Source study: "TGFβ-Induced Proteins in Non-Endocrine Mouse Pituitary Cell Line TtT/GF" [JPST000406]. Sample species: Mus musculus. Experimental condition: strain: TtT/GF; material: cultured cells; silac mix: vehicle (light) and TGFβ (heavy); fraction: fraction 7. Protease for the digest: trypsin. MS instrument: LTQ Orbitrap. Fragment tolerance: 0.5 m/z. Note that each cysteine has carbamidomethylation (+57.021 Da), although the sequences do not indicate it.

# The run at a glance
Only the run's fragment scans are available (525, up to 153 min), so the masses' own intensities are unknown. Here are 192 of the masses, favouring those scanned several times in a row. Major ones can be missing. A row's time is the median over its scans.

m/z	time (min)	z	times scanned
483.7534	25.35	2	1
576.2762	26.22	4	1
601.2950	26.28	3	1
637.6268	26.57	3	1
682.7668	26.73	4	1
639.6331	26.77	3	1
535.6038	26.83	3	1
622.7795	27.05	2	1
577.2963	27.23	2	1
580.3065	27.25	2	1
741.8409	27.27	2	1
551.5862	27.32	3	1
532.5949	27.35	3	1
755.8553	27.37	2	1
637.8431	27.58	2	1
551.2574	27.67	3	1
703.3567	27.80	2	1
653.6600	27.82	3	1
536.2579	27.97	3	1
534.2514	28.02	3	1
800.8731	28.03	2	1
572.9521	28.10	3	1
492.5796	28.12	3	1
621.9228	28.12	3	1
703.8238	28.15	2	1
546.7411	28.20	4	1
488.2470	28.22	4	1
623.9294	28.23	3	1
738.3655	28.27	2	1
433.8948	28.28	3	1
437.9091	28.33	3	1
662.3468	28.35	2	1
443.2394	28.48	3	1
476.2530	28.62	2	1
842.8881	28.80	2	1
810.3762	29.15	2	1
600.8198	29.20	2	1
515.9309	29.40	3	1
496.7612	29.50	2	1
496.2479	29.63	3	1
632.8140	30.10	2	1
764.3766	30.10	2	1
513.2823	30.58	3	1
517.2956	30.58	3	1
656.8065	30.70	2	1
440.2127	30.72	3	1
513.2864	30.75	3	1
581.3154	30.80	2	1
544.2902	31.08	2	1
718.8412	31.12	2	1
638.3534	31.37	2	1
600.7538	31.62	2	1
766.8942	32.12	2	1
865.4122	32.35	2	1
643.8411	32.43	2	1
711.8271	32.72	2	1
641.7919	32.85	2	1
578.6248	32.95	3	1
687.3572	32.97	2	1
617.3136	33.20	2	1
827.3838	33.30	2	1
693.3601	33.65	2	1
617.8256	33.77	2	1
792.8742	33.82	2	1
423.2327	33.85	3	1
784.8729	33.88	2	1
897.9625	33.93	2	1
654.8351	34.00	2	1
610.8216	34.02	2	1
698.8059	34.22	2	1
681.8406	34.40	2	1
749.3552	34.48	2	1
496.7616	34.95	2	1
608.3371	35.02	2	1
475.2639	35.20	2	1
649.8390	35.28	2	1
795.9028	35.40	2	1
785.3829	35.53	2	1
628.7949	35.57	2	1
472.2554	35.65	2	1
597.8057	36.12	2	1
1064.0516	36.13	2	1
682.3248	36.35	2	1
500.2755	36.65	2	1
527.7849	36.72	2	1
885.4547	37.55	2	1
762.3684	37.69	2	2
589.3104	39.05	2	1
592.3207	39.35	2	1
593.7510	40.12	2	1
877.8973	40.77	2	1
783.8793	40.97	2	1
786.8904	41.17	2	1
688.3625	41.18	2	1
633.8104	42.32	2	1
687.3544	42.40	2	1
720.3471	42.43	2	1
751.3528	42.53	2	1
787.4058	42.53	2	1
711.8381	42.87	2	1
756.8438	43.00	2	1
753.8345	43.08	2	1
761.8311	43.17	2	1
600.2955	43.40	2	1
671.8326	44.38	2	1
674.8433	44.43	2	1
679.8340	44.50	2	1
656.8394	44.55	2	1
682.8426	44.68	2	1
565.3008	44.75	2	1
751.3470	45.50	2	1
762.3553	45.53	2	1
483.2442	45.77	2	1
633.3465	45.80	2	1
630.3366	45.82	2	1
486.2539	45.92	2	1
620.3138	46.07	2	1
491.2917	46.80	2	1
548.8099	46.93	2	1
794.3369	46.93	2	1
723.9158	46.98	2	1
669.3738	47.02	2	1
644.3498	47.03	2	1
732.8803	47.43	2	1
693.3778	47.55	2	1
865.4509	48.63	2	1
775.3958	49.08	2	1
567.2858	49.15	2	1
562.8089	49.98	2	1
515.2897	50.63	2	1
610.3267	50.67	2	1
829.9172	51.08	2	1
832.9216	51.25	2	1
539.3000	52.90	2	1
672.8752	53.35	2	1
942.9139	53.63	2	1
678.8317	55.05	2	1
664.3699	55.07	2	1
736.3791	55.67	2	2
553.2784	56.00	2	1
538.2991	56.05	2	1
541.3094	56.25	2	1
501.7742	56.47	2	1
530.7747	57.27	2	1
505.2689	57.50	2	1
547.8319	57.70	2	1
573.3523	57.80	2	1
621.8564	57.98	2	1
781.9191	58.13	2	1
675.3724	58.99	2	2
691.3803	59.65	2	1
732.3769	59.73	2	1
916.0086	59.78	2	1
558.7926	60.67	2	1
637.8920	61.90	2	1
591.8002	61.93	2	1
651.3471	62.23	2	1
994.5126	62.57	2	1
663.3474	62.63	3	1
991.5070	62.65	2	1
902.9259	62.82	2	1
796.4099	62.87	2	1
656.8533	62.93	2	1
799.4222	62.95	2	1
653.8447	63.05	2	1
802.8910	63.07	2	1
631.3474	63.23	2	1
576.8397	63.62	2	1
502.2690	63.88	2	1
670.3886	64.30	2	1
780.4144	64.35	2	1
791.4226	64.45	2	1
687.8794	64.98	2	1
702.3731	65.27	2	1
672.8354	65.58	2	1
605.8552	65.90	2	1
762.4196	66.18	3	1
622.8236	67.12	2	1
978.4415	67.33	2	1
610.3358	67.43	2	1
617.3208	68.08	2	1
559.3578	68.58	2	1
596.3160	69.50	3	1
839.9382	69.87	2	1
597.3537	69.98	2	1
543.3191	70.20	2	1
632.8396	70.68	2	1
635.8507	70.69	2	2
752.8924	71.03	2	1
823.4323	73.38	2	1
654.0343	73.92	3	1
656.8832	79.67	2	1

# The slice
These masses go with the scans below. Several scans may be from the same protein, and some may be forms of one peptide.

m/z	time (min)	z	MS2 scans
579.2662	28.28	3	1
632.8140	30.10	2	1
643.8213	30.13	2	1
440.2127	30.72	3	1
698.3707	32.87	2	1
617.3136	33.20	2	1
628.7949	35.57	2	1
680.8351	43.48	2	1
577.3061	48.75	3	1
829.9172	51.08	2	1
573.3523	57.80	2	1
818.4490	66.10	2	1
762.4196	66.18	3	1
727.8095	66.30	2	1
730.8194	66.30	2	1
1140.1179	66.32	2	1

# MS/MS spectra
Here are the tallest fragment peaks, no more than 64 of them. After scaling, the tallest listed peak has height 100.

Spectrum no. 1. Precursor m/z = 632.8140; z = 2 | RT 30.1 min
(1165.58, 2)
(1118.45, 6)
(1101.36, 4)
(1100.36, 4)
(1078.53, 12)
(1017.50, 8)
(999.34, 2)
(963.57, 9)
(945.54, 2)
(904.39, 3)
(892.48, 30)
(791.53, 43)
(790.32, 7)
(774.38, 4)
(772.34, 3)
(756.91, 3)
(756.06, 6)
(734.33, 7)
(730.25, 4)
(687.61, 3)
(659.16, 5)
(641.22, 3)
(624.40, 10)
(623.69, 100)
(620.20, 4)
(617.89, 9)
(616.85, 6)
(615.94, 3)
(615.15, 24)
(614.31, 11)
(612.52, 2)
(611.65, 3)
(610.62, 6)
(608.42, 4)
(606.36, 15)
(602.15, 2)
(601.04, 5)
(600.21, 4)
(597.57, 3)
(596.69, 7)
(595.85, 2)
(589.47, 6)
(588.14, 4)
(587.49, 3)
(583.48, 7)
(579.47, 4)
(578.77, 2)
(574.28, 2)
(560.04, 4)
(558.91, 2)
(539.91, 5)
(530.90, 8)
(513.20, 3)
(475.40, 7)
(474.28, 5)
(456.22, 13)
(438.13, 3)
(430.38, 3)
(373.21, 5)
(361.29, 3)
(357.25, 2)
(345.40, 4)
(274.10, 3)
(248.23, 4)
Likeliest peptide: VSDATGQMNLTK
Conf.: secure
Competing matches: none close
Protein: Macrophage-capping protein (Capg, Q99LB4)
Annotation:
248.23  y2
274.10  a3
361.29  y3
373.21  b4
456.22  b5-H2O
474.28  b5
475.40  y4
513.20  b6-H2O
606.36  y5
623.69  precursor-H2O^2
641.22  b7-H2O
734.33  y6
772.34  b8-H2O
774.38  y7-NH3
790.32  b8
791.53  y7
892.48  y8
904.39  b9
945.54  y9-H2O
963.57  y9
1017.50  b10
1078.53  y10
1118.45  b11
1165.58  y11

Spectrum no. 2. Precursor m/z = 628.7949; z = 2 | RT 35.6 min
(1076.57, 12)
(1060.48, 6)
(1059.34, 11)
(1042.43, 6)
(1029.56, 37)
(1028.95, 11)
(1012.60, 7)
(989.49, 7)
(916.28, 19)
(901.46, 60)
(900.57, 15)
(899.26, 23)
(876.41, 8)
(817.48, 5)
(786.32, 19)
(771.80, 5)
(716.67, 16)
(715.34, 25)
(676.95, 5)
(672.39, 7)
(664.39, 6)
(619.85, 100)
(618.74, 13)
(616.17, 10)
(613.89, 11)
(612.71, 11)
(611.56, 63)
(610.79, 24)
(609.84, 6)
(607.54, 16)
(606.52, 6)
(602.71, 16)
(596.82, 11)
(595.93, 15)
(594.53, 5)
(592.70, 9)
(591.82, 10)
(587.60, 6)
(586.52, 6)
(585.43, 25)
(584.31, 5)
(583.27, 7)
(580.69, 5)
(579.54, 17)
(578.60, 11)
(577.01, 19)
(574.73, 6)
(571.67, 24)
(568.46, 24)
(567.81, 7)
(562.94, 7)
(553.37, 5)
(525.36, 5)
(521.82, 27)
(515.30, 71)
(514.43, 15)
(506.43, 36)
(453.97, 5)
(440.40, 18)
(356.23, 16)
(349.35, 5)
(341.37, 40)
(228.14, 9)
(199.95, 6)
Likeliest peptide: NLQDAM[Oxidation]QVCR[Label:13C(6)]
Conf.: secure
Competing matches: none close
Protein: T-complex protein 1 subunit gamma (Cct3, P80318)
Annotation:
228.14  b2
341.37  y2
356.23  b3
440.40  y3
506.43  y8-H2O^2
515.30  y8^2
525.36  b5-NH3
568.46  y4
619.85  precursor-H2O^2
672.39  b6-NH3
715.34  y5
786.32  y6
817.48  b7
901.46  y7
916.28  b8
1012.60  y8-NH3
1029.56  y8
1059.34  b9-NH3
1060.48  b9-NH3 M+1
1076.57  b9

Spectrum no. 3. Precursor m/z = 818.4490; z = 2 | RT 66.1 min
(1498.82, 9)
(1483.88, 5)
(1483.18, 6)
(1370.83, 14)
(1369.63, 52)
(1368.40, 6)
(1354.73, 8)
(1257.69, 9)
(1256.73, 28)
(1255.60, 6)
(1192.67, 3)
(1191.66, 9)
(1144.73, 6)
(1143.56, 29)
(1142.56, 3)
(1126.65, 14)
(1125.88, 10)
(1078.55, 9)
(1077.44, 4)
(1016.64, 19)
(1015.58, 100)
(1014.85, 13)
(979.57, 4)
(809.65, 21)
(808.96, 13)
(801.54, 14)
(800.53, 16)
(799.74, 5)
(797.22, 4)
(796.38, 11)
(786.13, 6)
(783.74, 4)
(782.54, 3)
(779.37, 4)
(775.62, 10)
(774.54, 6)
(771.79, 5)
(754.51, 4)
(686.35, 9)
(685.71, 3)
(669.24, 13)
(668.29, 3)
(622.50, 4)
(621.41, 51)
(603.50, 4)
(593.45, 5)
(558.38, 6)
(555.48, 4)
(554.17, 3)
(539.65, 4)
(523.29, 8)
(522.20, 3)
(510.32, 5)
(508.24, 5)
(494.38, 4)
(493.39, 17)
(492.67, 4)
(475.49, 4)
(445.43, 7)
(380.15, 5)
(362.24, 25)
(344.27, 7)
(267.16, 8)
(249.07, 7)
Likeliest peptide: HELLQPFNVLYEK[Label:13C(6)]
Conf.: secure
Competing matches: none close
Protein: Proliferation-associated protein 2G4 (Pa2g4, P50580)
Annotation:
249.07  b2-H2O
267.16  b2
362.24  b3-H2O
380.15  b3
493.39  b4
494.38  b4 M+1
508.24  y8^2
558.38  y4
593.45  a5
621.41  b5
622.50  b5 M+1
754.51  y6-NH3
809.65  precursor-H2O^2
979.57  b8
1015.58  y8
1016.64  y8 M+1
1078.55  b9
1126.65  y9-NH3
1143.56  y9
1144.73  y9 M+1
1191.66  b10
1192.67  b10 M+1
1256.73  y10
1257.69  y10 M+1
1354.73  b11
1369.63  y11
1370.83  y11 M+1
1483.88  b12
1498.82  y12

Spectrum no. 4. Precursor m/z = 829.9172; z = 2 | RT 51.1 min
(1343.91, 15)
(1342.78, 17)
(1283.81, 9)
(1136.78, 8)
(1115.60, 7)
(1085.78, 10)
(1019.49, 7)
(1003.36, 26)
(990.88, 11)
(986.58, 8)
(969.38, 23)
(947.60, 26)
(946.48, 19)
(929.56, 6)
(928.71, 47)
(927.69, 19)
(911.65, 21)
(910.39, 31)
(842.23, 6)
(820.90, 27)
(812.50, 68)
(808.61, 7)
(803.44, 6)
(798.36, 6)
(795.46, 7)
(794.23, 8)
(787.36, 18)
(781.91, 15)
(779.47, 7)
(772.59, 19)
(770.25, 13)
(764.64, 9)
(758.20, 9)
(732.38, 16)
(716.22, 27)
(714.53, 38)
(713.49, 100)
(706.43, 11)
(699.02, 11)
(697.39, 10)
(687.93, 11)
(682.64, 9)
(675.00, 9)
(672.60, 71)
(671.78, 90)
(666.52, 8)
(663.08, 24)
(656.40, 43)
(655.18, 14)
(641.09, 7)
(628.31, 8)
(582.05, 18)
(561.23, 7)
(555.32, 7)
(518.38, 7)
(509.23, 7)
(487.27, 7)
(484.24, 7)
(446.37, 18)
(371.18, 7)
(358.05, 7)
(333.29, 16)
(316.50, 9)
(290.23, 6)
Likeliest peptide: NDSPCGTTIGPILASR
Conf.: probable
Competing matches: none close
Protein: Aspartyl aminopeptidase (Dnpep, Q9Z2W0)
Annotation:
333.29  y3
446.37  y4
656.40  y6
663.08  y13-H2O^2
671.78  y13^2
713.49  y7
714.53  y7 M+1
732.38  b7
808.61  y8-H2O
820.90  precursor-H2O^2
927.69  y9
946.48  b9
986.58  b10-NH3
1003.36  b10
1085.78  y11
1342.78  y13
1343.91  y13 M+1

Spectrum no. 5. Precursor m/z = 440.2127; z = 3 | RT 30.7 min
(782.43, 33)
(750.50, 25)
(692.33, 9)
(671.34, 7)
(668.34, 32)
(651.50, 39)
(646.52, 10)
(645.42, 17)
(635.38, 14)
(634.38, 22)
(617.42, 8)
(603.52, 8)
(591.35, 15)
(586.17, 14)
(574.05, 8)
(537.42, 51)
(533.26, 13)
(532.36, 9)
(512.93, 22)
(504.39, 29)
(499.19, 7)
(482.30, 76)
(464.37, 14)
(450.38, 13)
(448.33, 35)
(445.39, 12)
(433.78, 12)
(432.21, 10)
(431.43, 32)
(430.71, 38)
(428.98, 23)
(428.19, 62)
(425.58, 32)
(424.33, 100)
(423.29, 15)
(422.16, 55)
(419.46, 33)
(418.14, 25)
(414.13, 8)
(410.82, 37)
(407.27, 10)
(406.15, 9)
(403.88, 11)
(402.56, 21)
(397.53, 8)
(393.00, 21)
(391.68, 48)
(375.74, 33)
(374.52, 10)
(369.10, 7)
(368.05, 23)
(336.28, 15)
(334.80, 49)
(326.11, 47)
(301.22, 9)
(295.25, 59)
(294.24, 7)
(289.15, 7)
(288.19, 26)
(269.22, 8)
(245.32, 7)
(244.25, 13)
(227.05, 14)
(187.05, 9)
Likeliest peptide: HGESAWNLENR[Label:13C(6)]
Conf.: secure
Competing matches: none close
Protein: Phosphoglycerate mutase 1 (Pgam1, Q9DBJ1)
Annotation:
269.22  y4^2
295.25  y2
334.80  b6^2
391.68  b7^2
407.27  y3-NH3
419.46  y6^2
424.33  y3
448.33  b8^2
482.30  b5
512.93  b9^2
537.42  y4
591.35  y10^2
634.38  y5-NH3
651.50  y5
668.34  b6
782.43  b7

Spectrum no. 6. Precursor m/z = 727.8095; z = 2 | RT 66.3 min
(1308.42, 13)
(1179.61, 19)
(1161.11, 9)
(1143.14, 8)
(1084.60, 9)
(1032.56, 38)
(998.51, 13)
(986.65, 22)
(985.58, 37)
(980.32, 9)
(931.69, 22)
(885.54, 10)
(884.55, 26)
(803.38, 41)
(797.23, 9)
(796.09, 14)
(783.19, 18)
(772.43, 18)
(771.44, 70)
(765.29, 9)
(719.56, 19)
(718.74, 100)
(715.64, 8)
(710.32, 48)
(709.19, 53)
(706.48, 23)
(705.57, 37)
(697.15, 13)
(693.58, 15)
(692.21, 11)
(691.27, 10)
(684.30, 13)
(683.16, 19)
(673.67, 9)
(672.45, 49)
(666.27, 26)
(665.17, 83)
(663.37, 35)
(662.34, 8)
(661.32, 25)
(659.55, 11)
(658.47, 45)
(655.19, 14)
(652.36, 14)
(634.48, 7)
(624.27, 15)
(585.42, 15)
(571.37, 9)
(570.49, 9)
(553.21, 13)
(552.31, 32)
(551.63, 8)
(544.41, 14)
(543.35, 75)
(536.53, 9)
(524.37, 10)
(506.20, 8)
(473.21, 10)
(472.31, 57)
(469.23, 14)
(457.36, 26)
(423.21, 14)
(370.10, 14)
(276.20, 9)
Likeliest peptide: CDFTQMSQYFK
Conf.: secure
Competing matches: none close
Protein: DNA topoisomerase 1 (Top1, Q04750)
Annotation:
276.20  b2
423.21  b3
457.36  y3
506.20  b4-H2O
524.37  b4
585.42  y4
634.48  b5-H2O
652.36  b5
672.45  y5
718.74  precursor-H2O^2
765.29  b6-H2O
803.38  y6
998.51  b8
1032.56  y8
1179.61  y9

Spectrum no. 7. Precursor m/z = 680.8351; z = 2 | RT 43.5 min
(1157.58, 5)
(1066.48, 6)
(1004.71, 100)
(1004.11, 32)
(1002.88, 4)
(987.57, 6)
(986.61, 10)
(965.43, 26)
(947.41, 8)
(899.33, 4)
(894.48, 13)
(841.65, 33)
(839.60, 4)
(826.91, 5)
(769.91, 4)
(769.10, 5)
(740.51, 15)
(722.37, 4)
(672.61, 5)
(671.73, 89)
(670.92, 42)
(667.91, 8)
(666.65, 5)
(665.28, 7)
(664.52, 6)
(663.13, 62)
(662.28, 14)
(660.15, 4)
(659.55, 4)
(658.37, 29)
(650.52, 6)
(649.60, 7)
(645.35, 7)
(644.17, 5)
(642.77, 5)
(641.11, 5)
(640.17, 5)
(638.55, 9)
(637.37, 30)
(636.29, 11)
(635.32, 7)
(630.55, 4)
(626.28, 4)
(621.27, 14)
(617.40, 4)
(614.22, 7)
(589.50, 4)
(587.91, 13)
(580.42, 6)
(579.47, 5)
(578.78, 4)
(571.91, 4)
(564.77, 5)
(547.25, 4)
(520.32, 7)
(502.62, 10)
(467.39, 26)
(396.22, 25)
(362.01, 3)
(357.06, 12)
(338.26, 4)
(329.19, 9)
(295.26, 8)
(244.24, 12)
Likeliest peptide: DAGIYTCIATNR[Label:13C(6)]
Conf.: secure
Competing matches: none close
Protein: Palladin (Palld, Q9ET54)
Annotation:
244.24  b3
295.26  y2
329.19  a4
357.06  b4
396.22  y3
467.39  y4
520.32  b5
580.42  y5
587.91  y10^2
621.27  b6
671.73  precursor-H2O^2
722.37  y6-H2O
740.51  y6
841.65  y7
894.48  b8
947.41  b9-H2O
965.43  b9
986.61  y8-H2O
1004.71  y8
1066.48  b10
1157.58  y10-NH3

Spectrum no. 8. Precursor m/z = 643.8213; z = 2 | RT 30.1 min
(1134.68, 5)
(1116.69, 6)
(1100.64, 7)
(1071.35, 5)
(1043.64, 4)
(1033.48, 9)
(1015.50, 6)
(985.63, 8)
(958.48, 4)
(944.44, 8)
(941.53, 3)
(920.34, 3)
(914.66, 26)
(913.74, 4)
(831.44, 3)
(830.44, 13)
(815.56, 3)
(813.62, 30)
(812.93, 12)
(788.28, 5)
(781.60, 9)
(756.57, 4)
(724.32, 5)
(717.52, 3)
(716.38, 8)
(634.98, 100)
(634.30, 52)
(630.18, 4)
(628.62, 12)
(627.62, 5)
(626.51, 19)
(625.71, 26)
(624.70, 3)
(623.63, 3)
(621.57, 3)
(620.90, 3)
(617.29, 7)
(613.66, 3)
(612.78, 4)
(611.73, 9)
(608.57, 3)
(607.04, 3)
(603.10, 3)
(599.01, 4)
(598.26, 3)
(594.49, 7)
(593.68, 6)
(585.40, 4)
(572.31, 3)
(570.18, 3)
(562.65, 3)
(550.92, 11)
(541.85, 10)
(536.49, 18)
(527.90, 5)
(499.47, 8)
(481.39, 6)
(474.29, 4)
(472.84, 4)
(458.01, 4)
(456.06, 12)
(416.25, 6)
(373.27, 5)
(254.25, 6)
Against scan 1, this peptide measures about 22.01 Da heavier. Shared peaks include scan 1's b4 and b5. Shifted by that mass: that scan's y5 to 628.62, y6 to 756.57, y7 to 813.62, y8 to 914.66, y9 to 985.63.
Likeliest peptide: VSDATGQM[Oxidation]NLTK[Label:13C(6)]
Conf.: secure
Competing matches: none close
Protein: Macrophage-capping protein (Capg, Q99LB4)
Annotation:
254.25  y2
373.27  b4
474.29  b5
481.39  y4
541.85  y10-H2O^2
550.92  y10^2
628.62  y5
634.98  precursor-H2O^2
756.57  y6
788.28  b8-H2O
813.62  y7
914.66  y8
920.34  b9
985.63  y9
1015.50  b10-H2O
1033.48  b10
1100.64  y10
1116.69  b11-H2O
1134.68  b11

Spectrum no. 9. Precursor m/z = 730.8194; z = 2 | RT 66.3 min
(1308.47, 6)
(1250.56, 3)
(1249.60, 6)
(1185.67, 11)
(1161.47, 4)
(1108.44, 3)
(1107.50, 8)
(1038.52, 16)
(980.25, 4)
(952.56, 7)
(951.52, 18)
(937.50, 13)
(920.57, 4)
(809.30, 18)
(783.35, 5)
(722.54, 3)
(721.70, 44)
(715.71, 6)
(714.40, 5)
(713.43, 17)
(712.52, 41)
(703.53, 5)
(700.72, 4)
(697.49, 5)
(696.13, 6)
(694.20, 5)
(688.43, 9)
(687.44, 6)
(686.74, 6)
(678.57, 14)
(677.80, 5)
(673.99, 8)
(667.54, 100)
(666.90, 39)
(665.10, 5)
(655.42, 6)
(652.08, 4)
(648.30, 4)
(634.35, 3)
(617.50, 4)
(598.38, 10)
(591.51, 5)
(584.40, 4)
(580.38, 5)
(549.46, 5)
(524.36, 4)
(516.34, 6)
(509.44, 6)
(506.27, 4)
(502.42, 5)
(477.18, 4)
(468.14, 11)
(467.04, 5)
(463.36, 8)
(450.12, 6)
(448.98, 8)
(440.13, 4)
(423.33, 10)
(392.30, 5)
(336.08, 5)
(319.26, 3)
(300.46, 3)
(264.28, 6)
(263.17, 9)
Relative to scan 6, this peptide measures about 6.02 Da heavier. The peaks in common include that scan's b3 and b4. Shifted by that mass: that scan's y3 to 463.36, y4 to 591.51, y5 to 678.57, y6 to 809.30, y8 to 1038.52.
Likeliest peptide: CDFTQMSQYFK[Label:13C(6)]
Conf.: secure
Competing matches: none close
Protein: DNA topoisomerase 1 (Top1, Q04750)
Annotation:
300.46  y2
423.33  b3
463.36  y3
506.27  b4-H2O
524.36  b4
591.51  y4
634.35  b5-H2O
678.57  y5
721.70  precursor-H2O^2
783.35  b6
809.30  y6
920.57  y7-NH3
937.50  y7
1038.52  y8
1161.47  b9
1185.67  y9
1308.47  b10

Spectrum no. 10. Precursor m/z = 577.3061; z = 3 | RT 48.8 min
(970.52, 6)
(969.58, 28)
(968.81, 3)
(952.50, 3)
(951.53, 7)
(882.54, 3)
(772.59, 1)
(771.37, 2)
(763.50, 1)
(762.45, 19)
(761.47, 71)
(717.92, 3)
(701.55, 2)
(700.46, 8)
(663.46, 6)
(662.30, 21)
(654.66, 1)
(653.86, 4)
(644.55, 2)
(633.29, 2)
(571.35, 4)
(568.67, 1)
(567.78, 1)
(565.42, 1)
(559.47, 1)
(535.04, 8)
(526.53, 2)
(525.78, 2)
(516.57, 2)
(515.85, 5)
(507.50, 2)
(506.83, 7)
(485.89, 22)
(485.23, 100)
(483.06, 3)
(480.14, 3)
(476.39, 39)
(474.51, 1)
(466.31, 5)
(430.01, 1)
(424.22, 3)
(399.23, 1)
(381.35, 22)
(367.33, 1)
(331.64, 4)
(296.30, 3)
Likeliest peptide: HGGTIPVVPTAEFQDR[Label:13C(6)]
Conf.: secure
Competing matches: none close
Protein: Glutamate dehydrogenase 1, mitochondrial (Glud1, P26443)
Annotation:
296.30  y2
381.35  b8^2
424.22  y3
466.31  b5
476.39  y8-H2O^2
485.23  y8^2
506.83  b11-H2O^2
515.85  b11^2
535.04  y9^2
653.86  b13^2
662.30  b7
663.46  b7 M+1
700.46  y5
701.55  y5 M+1
717.92  b14^2
761.47  b8
762.45  b8 M+1
951.53  y8-H2O
969.58  y8
970.52  y8 M+1

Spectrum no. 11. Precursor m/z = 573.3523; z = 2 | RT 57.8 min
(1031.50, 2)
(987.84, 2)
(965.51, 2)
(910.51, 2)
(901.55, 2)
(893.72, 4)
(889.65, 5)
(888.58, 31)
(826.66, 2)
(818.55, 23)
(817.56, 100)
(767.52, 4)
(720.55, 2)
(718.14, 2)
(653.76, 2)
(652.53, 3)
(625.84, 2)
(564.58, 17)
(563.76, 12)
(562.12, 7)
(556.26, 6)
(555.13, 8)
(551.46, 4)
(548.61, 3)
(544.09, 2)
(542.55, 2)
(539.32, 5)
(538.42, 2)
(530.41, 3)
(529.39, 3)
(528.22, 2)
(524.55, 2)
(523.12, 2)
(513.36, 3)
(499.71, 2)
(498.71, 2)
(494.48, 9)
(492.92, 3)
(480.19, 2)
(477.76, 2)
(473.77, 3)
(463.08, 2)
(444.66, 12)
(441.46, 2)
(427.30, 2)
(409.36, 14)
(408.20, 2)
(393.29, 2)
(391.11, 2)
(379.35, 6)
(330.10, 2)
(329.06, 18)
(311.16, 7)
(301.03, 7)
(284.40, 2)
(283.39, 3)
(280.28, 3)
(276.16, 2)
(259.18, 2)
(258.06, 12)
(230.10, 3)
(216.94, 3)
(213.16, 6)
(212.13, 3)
Likeliest peptide: TGVAPIIDVVR[Label:13C(6)]
Conf.: secure
Competing matches: none close
Protein: Large ribosomal subunit protein uL15 (Rpl27a, P14115)
Annotation:
230.10  a3
258.06  b3
280.28  y2
311.16  b4-H2O
329.06  b4
379.35  y3
409.36  y7^2
444.66  y8^2
494.48  y4 or y9^2
539.32  b6
564.58  precursor-H2O^2
652.53  b7
720.55  y6
767.52  b8
817.56  y7
818.55  y7 M+1
888.58  y8
889.65  y8 M+1
965.51  b10
987.84  y9

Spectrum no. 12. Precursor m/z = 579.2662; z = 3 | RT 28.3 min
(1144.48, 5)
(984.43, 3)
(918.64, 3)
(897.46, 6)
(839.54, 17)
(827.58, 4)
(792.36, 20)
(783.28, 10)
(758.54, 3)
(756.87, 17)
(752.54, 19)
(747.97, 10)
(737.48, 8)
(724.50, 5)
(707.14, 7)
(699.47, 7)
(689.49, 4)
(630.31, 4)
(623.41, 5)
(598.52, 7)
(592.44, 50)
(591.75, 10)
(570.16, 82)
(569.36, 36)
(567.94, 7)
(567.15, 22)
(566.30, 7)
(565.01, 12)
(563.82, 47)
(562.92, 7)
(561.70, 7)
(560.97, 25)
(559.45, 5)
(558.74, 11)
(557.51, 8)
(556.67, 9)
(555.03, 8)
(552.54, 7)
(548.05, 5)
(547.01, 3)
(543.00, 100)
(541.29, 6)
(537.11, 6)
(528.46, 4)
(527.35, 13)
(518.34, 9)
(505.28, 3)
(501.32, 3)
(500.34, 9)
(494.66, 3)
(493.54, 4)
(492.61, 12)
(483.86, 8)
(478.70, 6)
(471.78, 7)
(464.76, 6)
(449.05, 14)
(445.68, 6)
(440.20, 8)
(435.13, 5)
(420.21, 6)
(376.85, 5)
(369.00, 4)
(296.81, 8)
Likeliest peptide: GHIISDGGCSCPGDVAK[Label:13C(6)]
Conf.: secure
Competing matches: none close
Protein: GMP reductase 2 (Gmpr2, Q99L27)
Annotation:
500.34  y9^2
563.82  b11-H2O^2
592.44  y6
623.41  b6
737.48  b8
747.97  b15-H2O^2
752.54  y7
756.87  b15^2
783.28  b16-H2O^2
792.36  b16^2
839.54  y8
897.46  b9
984.43  b10
1144.48  b11

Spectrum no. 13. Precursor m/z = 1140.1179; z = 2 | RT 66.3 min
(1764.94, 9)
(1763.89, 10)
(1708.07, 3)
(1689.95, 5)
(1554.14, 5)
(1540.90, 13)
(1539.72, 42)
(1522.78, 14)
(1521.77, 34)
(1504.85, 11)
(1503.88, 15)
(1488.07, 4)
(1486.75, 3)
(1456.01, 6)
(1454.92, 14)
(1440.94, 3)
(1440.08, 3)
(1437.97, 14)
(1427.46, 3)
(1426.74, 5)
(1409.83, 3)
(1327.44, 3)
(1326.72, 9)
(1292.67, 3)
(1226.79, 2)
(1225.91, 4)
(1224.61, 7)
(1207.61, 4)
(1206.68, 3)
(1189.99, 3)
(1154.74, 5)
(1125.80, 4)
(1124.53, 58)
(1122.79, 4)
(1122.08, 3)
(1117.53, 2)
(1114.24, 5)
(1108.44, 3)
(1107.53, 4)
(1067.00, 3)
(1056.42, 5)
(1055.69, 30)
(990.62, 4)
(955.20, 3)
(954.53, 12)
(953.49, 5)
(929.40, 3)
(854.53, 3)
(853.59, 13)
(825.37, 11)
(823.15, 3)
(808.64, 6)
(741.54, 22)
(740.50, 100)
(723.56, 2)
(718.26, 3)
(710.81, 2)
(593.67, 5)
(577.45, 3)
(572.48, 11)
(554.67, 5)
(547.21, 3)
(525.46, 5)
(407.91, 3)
Likeliest peptide: NGESQPLVQTAVTTIPAPTNLK
Conf.: secure
Competing matches: none close
Protein: a variant or close relative of Fibronectin (Fn1, P11276)
Annotation:
572.48  y5
740.50  y7
741.54  y7 M+1
825.37  b8
853.59  y8
854.53  y8 M+1
953.49  b9
954.53  y9
1055.69  y10
1107.53  b11-H2O
1154.74  y11
1206.68  b12-H2O
1224.61  b12
1225.91  y12
1226.79  y12 M+1
1326.72  y13
1409.83  b14-NH3
1426.74  b14
1437.97  y14-NH3
1454.92  y14
1456.01  y14 M+1
1521.77  b15-H2O
1539.72  b15
1540.90  b15 M+1
1689.95  b17-H2O
1708.07  b17
1763.89  y17
1764.94  y17 M+1

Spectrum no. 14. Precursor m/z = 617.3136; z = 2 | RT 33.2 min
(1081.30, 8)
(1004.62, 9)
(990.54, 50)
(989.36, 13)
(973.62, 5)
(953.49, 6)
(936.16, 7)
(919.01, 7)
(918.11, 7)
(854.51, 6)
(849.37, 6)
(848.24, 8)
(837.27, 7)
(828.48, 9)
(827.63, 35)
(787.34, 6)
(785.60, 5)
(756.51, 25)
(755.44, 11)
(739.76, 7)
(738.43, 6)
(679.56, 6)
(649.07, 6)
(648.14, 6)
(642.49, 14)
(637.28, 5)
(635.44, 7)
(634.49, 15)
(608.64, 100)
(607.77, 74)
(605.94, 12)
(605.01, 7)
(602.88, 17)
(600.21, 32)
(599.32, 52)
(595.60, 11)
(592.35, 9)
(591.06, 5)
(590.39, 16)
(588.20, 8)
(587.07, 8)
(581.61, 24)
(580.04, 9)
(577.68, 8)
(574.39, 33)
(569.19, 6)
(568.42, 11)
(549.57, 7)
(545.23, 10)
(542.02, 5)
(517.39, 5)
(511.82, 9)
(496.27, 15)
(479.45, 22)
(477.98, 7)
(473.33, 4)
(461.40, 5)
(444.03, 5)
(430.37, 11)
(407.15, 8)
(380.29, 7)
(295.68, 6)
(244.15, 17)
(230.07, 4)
Likeliest peptide: DQYANYVVQK[Label:13C(6)]
Conf.: secure
Competing matches: none close
Protein: Pumilio homolog 1 (Pum1, Q80U78) (or a close relative)
Annotation:
244.15  b2
380.29  y3
407.15  b3
461.40  y4-H2O
479.45  y4
574.39  b5-H2O
592.35  b5
608.64  precursor-H2O^2
642.49  y5
755.44  b6
756.51  y6
827.63  y7
828.48  y7 M+1
854.51  b7
953.49  b8
973.62  y8-NH3
990.54  y8

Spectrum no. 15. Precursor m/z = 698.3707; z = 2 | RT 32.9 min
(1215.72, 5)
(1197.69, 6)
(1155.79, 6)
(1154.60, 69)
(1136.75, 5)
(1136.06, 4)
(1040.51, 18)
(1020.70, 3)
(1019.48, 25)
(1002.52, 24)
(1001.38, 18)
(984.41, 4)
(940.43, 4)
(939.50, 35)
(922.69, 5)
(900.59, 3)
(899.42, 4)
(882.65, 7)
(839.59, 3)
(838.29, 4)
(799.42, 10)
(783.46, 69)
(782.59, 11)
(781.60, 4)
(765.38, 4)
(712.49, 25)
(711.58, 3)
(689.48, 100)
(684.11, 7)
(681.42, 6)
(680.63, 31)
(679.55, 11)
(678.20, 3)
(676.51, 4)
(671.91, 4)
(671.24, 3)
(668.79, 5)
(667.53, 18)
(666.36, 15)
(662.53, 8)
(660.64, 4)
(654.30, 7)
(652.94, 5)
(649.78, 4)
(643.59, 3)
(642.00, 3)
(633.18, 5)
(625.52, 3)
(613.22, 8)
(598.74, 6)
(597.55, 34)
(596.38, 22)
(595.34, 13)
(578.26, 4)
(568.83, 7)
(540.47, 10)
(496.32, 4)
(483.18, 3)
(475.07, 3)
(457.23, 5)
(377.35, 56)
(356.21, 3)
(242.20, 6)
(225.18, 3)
Likeliest peptide: LQNTGVADGYPVR[Label:13C(6)]
Conf.: secure
Competing matches: none close
Protein: Palladin (Palld, Q9ET54)
Annotation:
225.18  b2-NH3
242.20  b2
356.21  b3
377.35  y3
457.23  b4
496.32  b5-H2O
540.47  y4
595.34  b6-H2O
596.38  b6-NH3
597.55  y5
598.74  y5 M+1
613.22  b6
642.00  y12^2
666.36  b7-H2O
667.53  b7-NH3
689.48  precursor-H2O^2
712.49  y6
765.38  y7-H2O
783.46  y7
799.42  b8
838.29  b9-H2O
882.65  y8
939.50  y9
940.43  y9 M+1
1001.38  b10-H2O
1002.52  b10-NH3
1019.48  b10
1040.51  y10
1154.60  y11
1155.79  y11 M+1
1197.69  b12-H2O
1215.72  b12

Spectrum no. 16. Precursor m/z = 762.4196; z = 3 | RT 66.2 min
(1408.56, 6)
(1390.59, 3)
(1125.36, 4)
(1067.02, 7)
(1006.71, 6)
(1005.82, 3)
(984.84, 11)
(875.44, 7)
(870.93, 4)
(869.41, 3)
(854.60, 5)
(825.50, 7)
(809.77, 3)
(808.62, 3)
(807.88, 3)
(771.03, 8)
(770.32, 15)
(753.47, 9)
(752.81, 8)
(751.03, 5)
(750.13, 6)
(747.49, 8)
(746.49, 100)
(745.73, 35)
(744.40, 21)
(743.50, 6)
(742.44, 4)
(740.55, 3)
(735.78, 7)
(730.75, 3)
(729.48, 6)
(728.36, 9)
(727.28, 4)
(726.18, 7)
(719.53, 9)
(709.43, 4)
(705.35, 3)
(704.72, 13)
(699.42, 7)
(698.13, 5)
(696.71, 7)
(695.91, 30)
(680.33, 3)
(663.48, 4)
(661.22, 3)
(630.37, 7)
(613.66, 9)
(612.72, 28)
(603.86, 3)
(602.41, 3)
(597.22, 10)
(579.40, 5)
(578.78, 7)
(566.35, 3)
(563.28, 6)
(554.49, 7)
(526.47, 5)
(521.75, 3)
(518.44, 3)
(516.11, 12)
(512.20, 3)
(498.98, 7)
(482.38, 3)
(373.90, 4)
Likeliest peptide: NGESQPLVQTAVTTIPAPTNLK[Label:13C(6)]
Conf.: probable
Competing matches: none close
Protein: a variant or close relative of Fibronectin (Fn1, P11276)
Annotation:
516.11  b5
612.72  b12^2
663.48  b13^2
704.72  b14-H2O^2
709.43  b7-NH3
728.36  y7-H2O
746.49  y7
747.49  y7 M+1
770.32  b15^2
825.50  b8
854.60  b17^2

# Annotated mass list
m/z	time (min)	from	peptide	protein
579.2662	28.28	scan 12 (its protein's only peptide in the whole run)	GHIISDGGCSCPGDVAK[Label:13C(6)]	Gmpr2 (rests on one peptide)
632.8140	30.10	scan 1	VSDATGQMNLTK	Capg
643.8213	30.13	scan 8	VSDATGQM[Oxidation]NLTK[Label:13C(6)]	Capg
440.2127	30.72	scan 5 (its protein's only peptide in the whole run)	HGESAWNLENR[Label:13C(6)]	Pgam1 (rests on one peptide)
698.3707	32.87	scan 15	LQNTGVADGYPVR[Label:13C(6)]	Palld
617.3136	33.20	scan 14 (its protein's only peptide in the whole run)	DQYANYVVQK[Label:13C(6)]	Pum1 (or a close relative) (rests on one peptide)
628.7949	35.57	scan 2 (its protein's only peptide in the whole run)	NLQDAM[Oxidation]QVCR[Label:13C(6)]	Cct3 (rests on one peptide)
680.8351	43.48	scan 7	DAGIYTCIATNR[Label:13C(6)]	Palld
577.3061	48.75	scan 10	HGGTIPVVPTAEFQDR[Label:13C(6)]	Glud1
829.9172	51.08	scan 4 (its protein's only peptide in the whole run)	NDSPCGTTIGPILASR	Dnpep (rests on one peptide)
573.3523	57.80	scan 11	TGVAPIIDVVR[Label:13C(6)]	Rpl27a
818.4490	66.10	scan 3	HELLQPFNVLYEK[Label:13C(6)]	Pa2g4
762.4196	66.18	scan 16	NGESQPLVQTAVTTIPAPTNLK[Label:13C(6)]	a variant or close relative of Fn1
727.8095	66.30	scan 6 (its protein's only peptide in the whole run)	CDFTQMSQYFK	Top1 (rests on one peptide)
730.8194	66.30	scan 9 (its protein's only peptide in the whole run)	CDFTQMSQYFK[Label:13C(6)]	Top1 (rests on one peptide)
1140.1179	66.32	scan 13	NGESQPLVQTAVTTIPAPTNLK	a variant or close relative of Fn1

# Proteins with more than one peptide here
- Scans 7 and 15: 2 peptides of Palladin (Palld, Q9ET54). These scans cover residues 1227-1238 and 1265-1277 of its 1408 residues.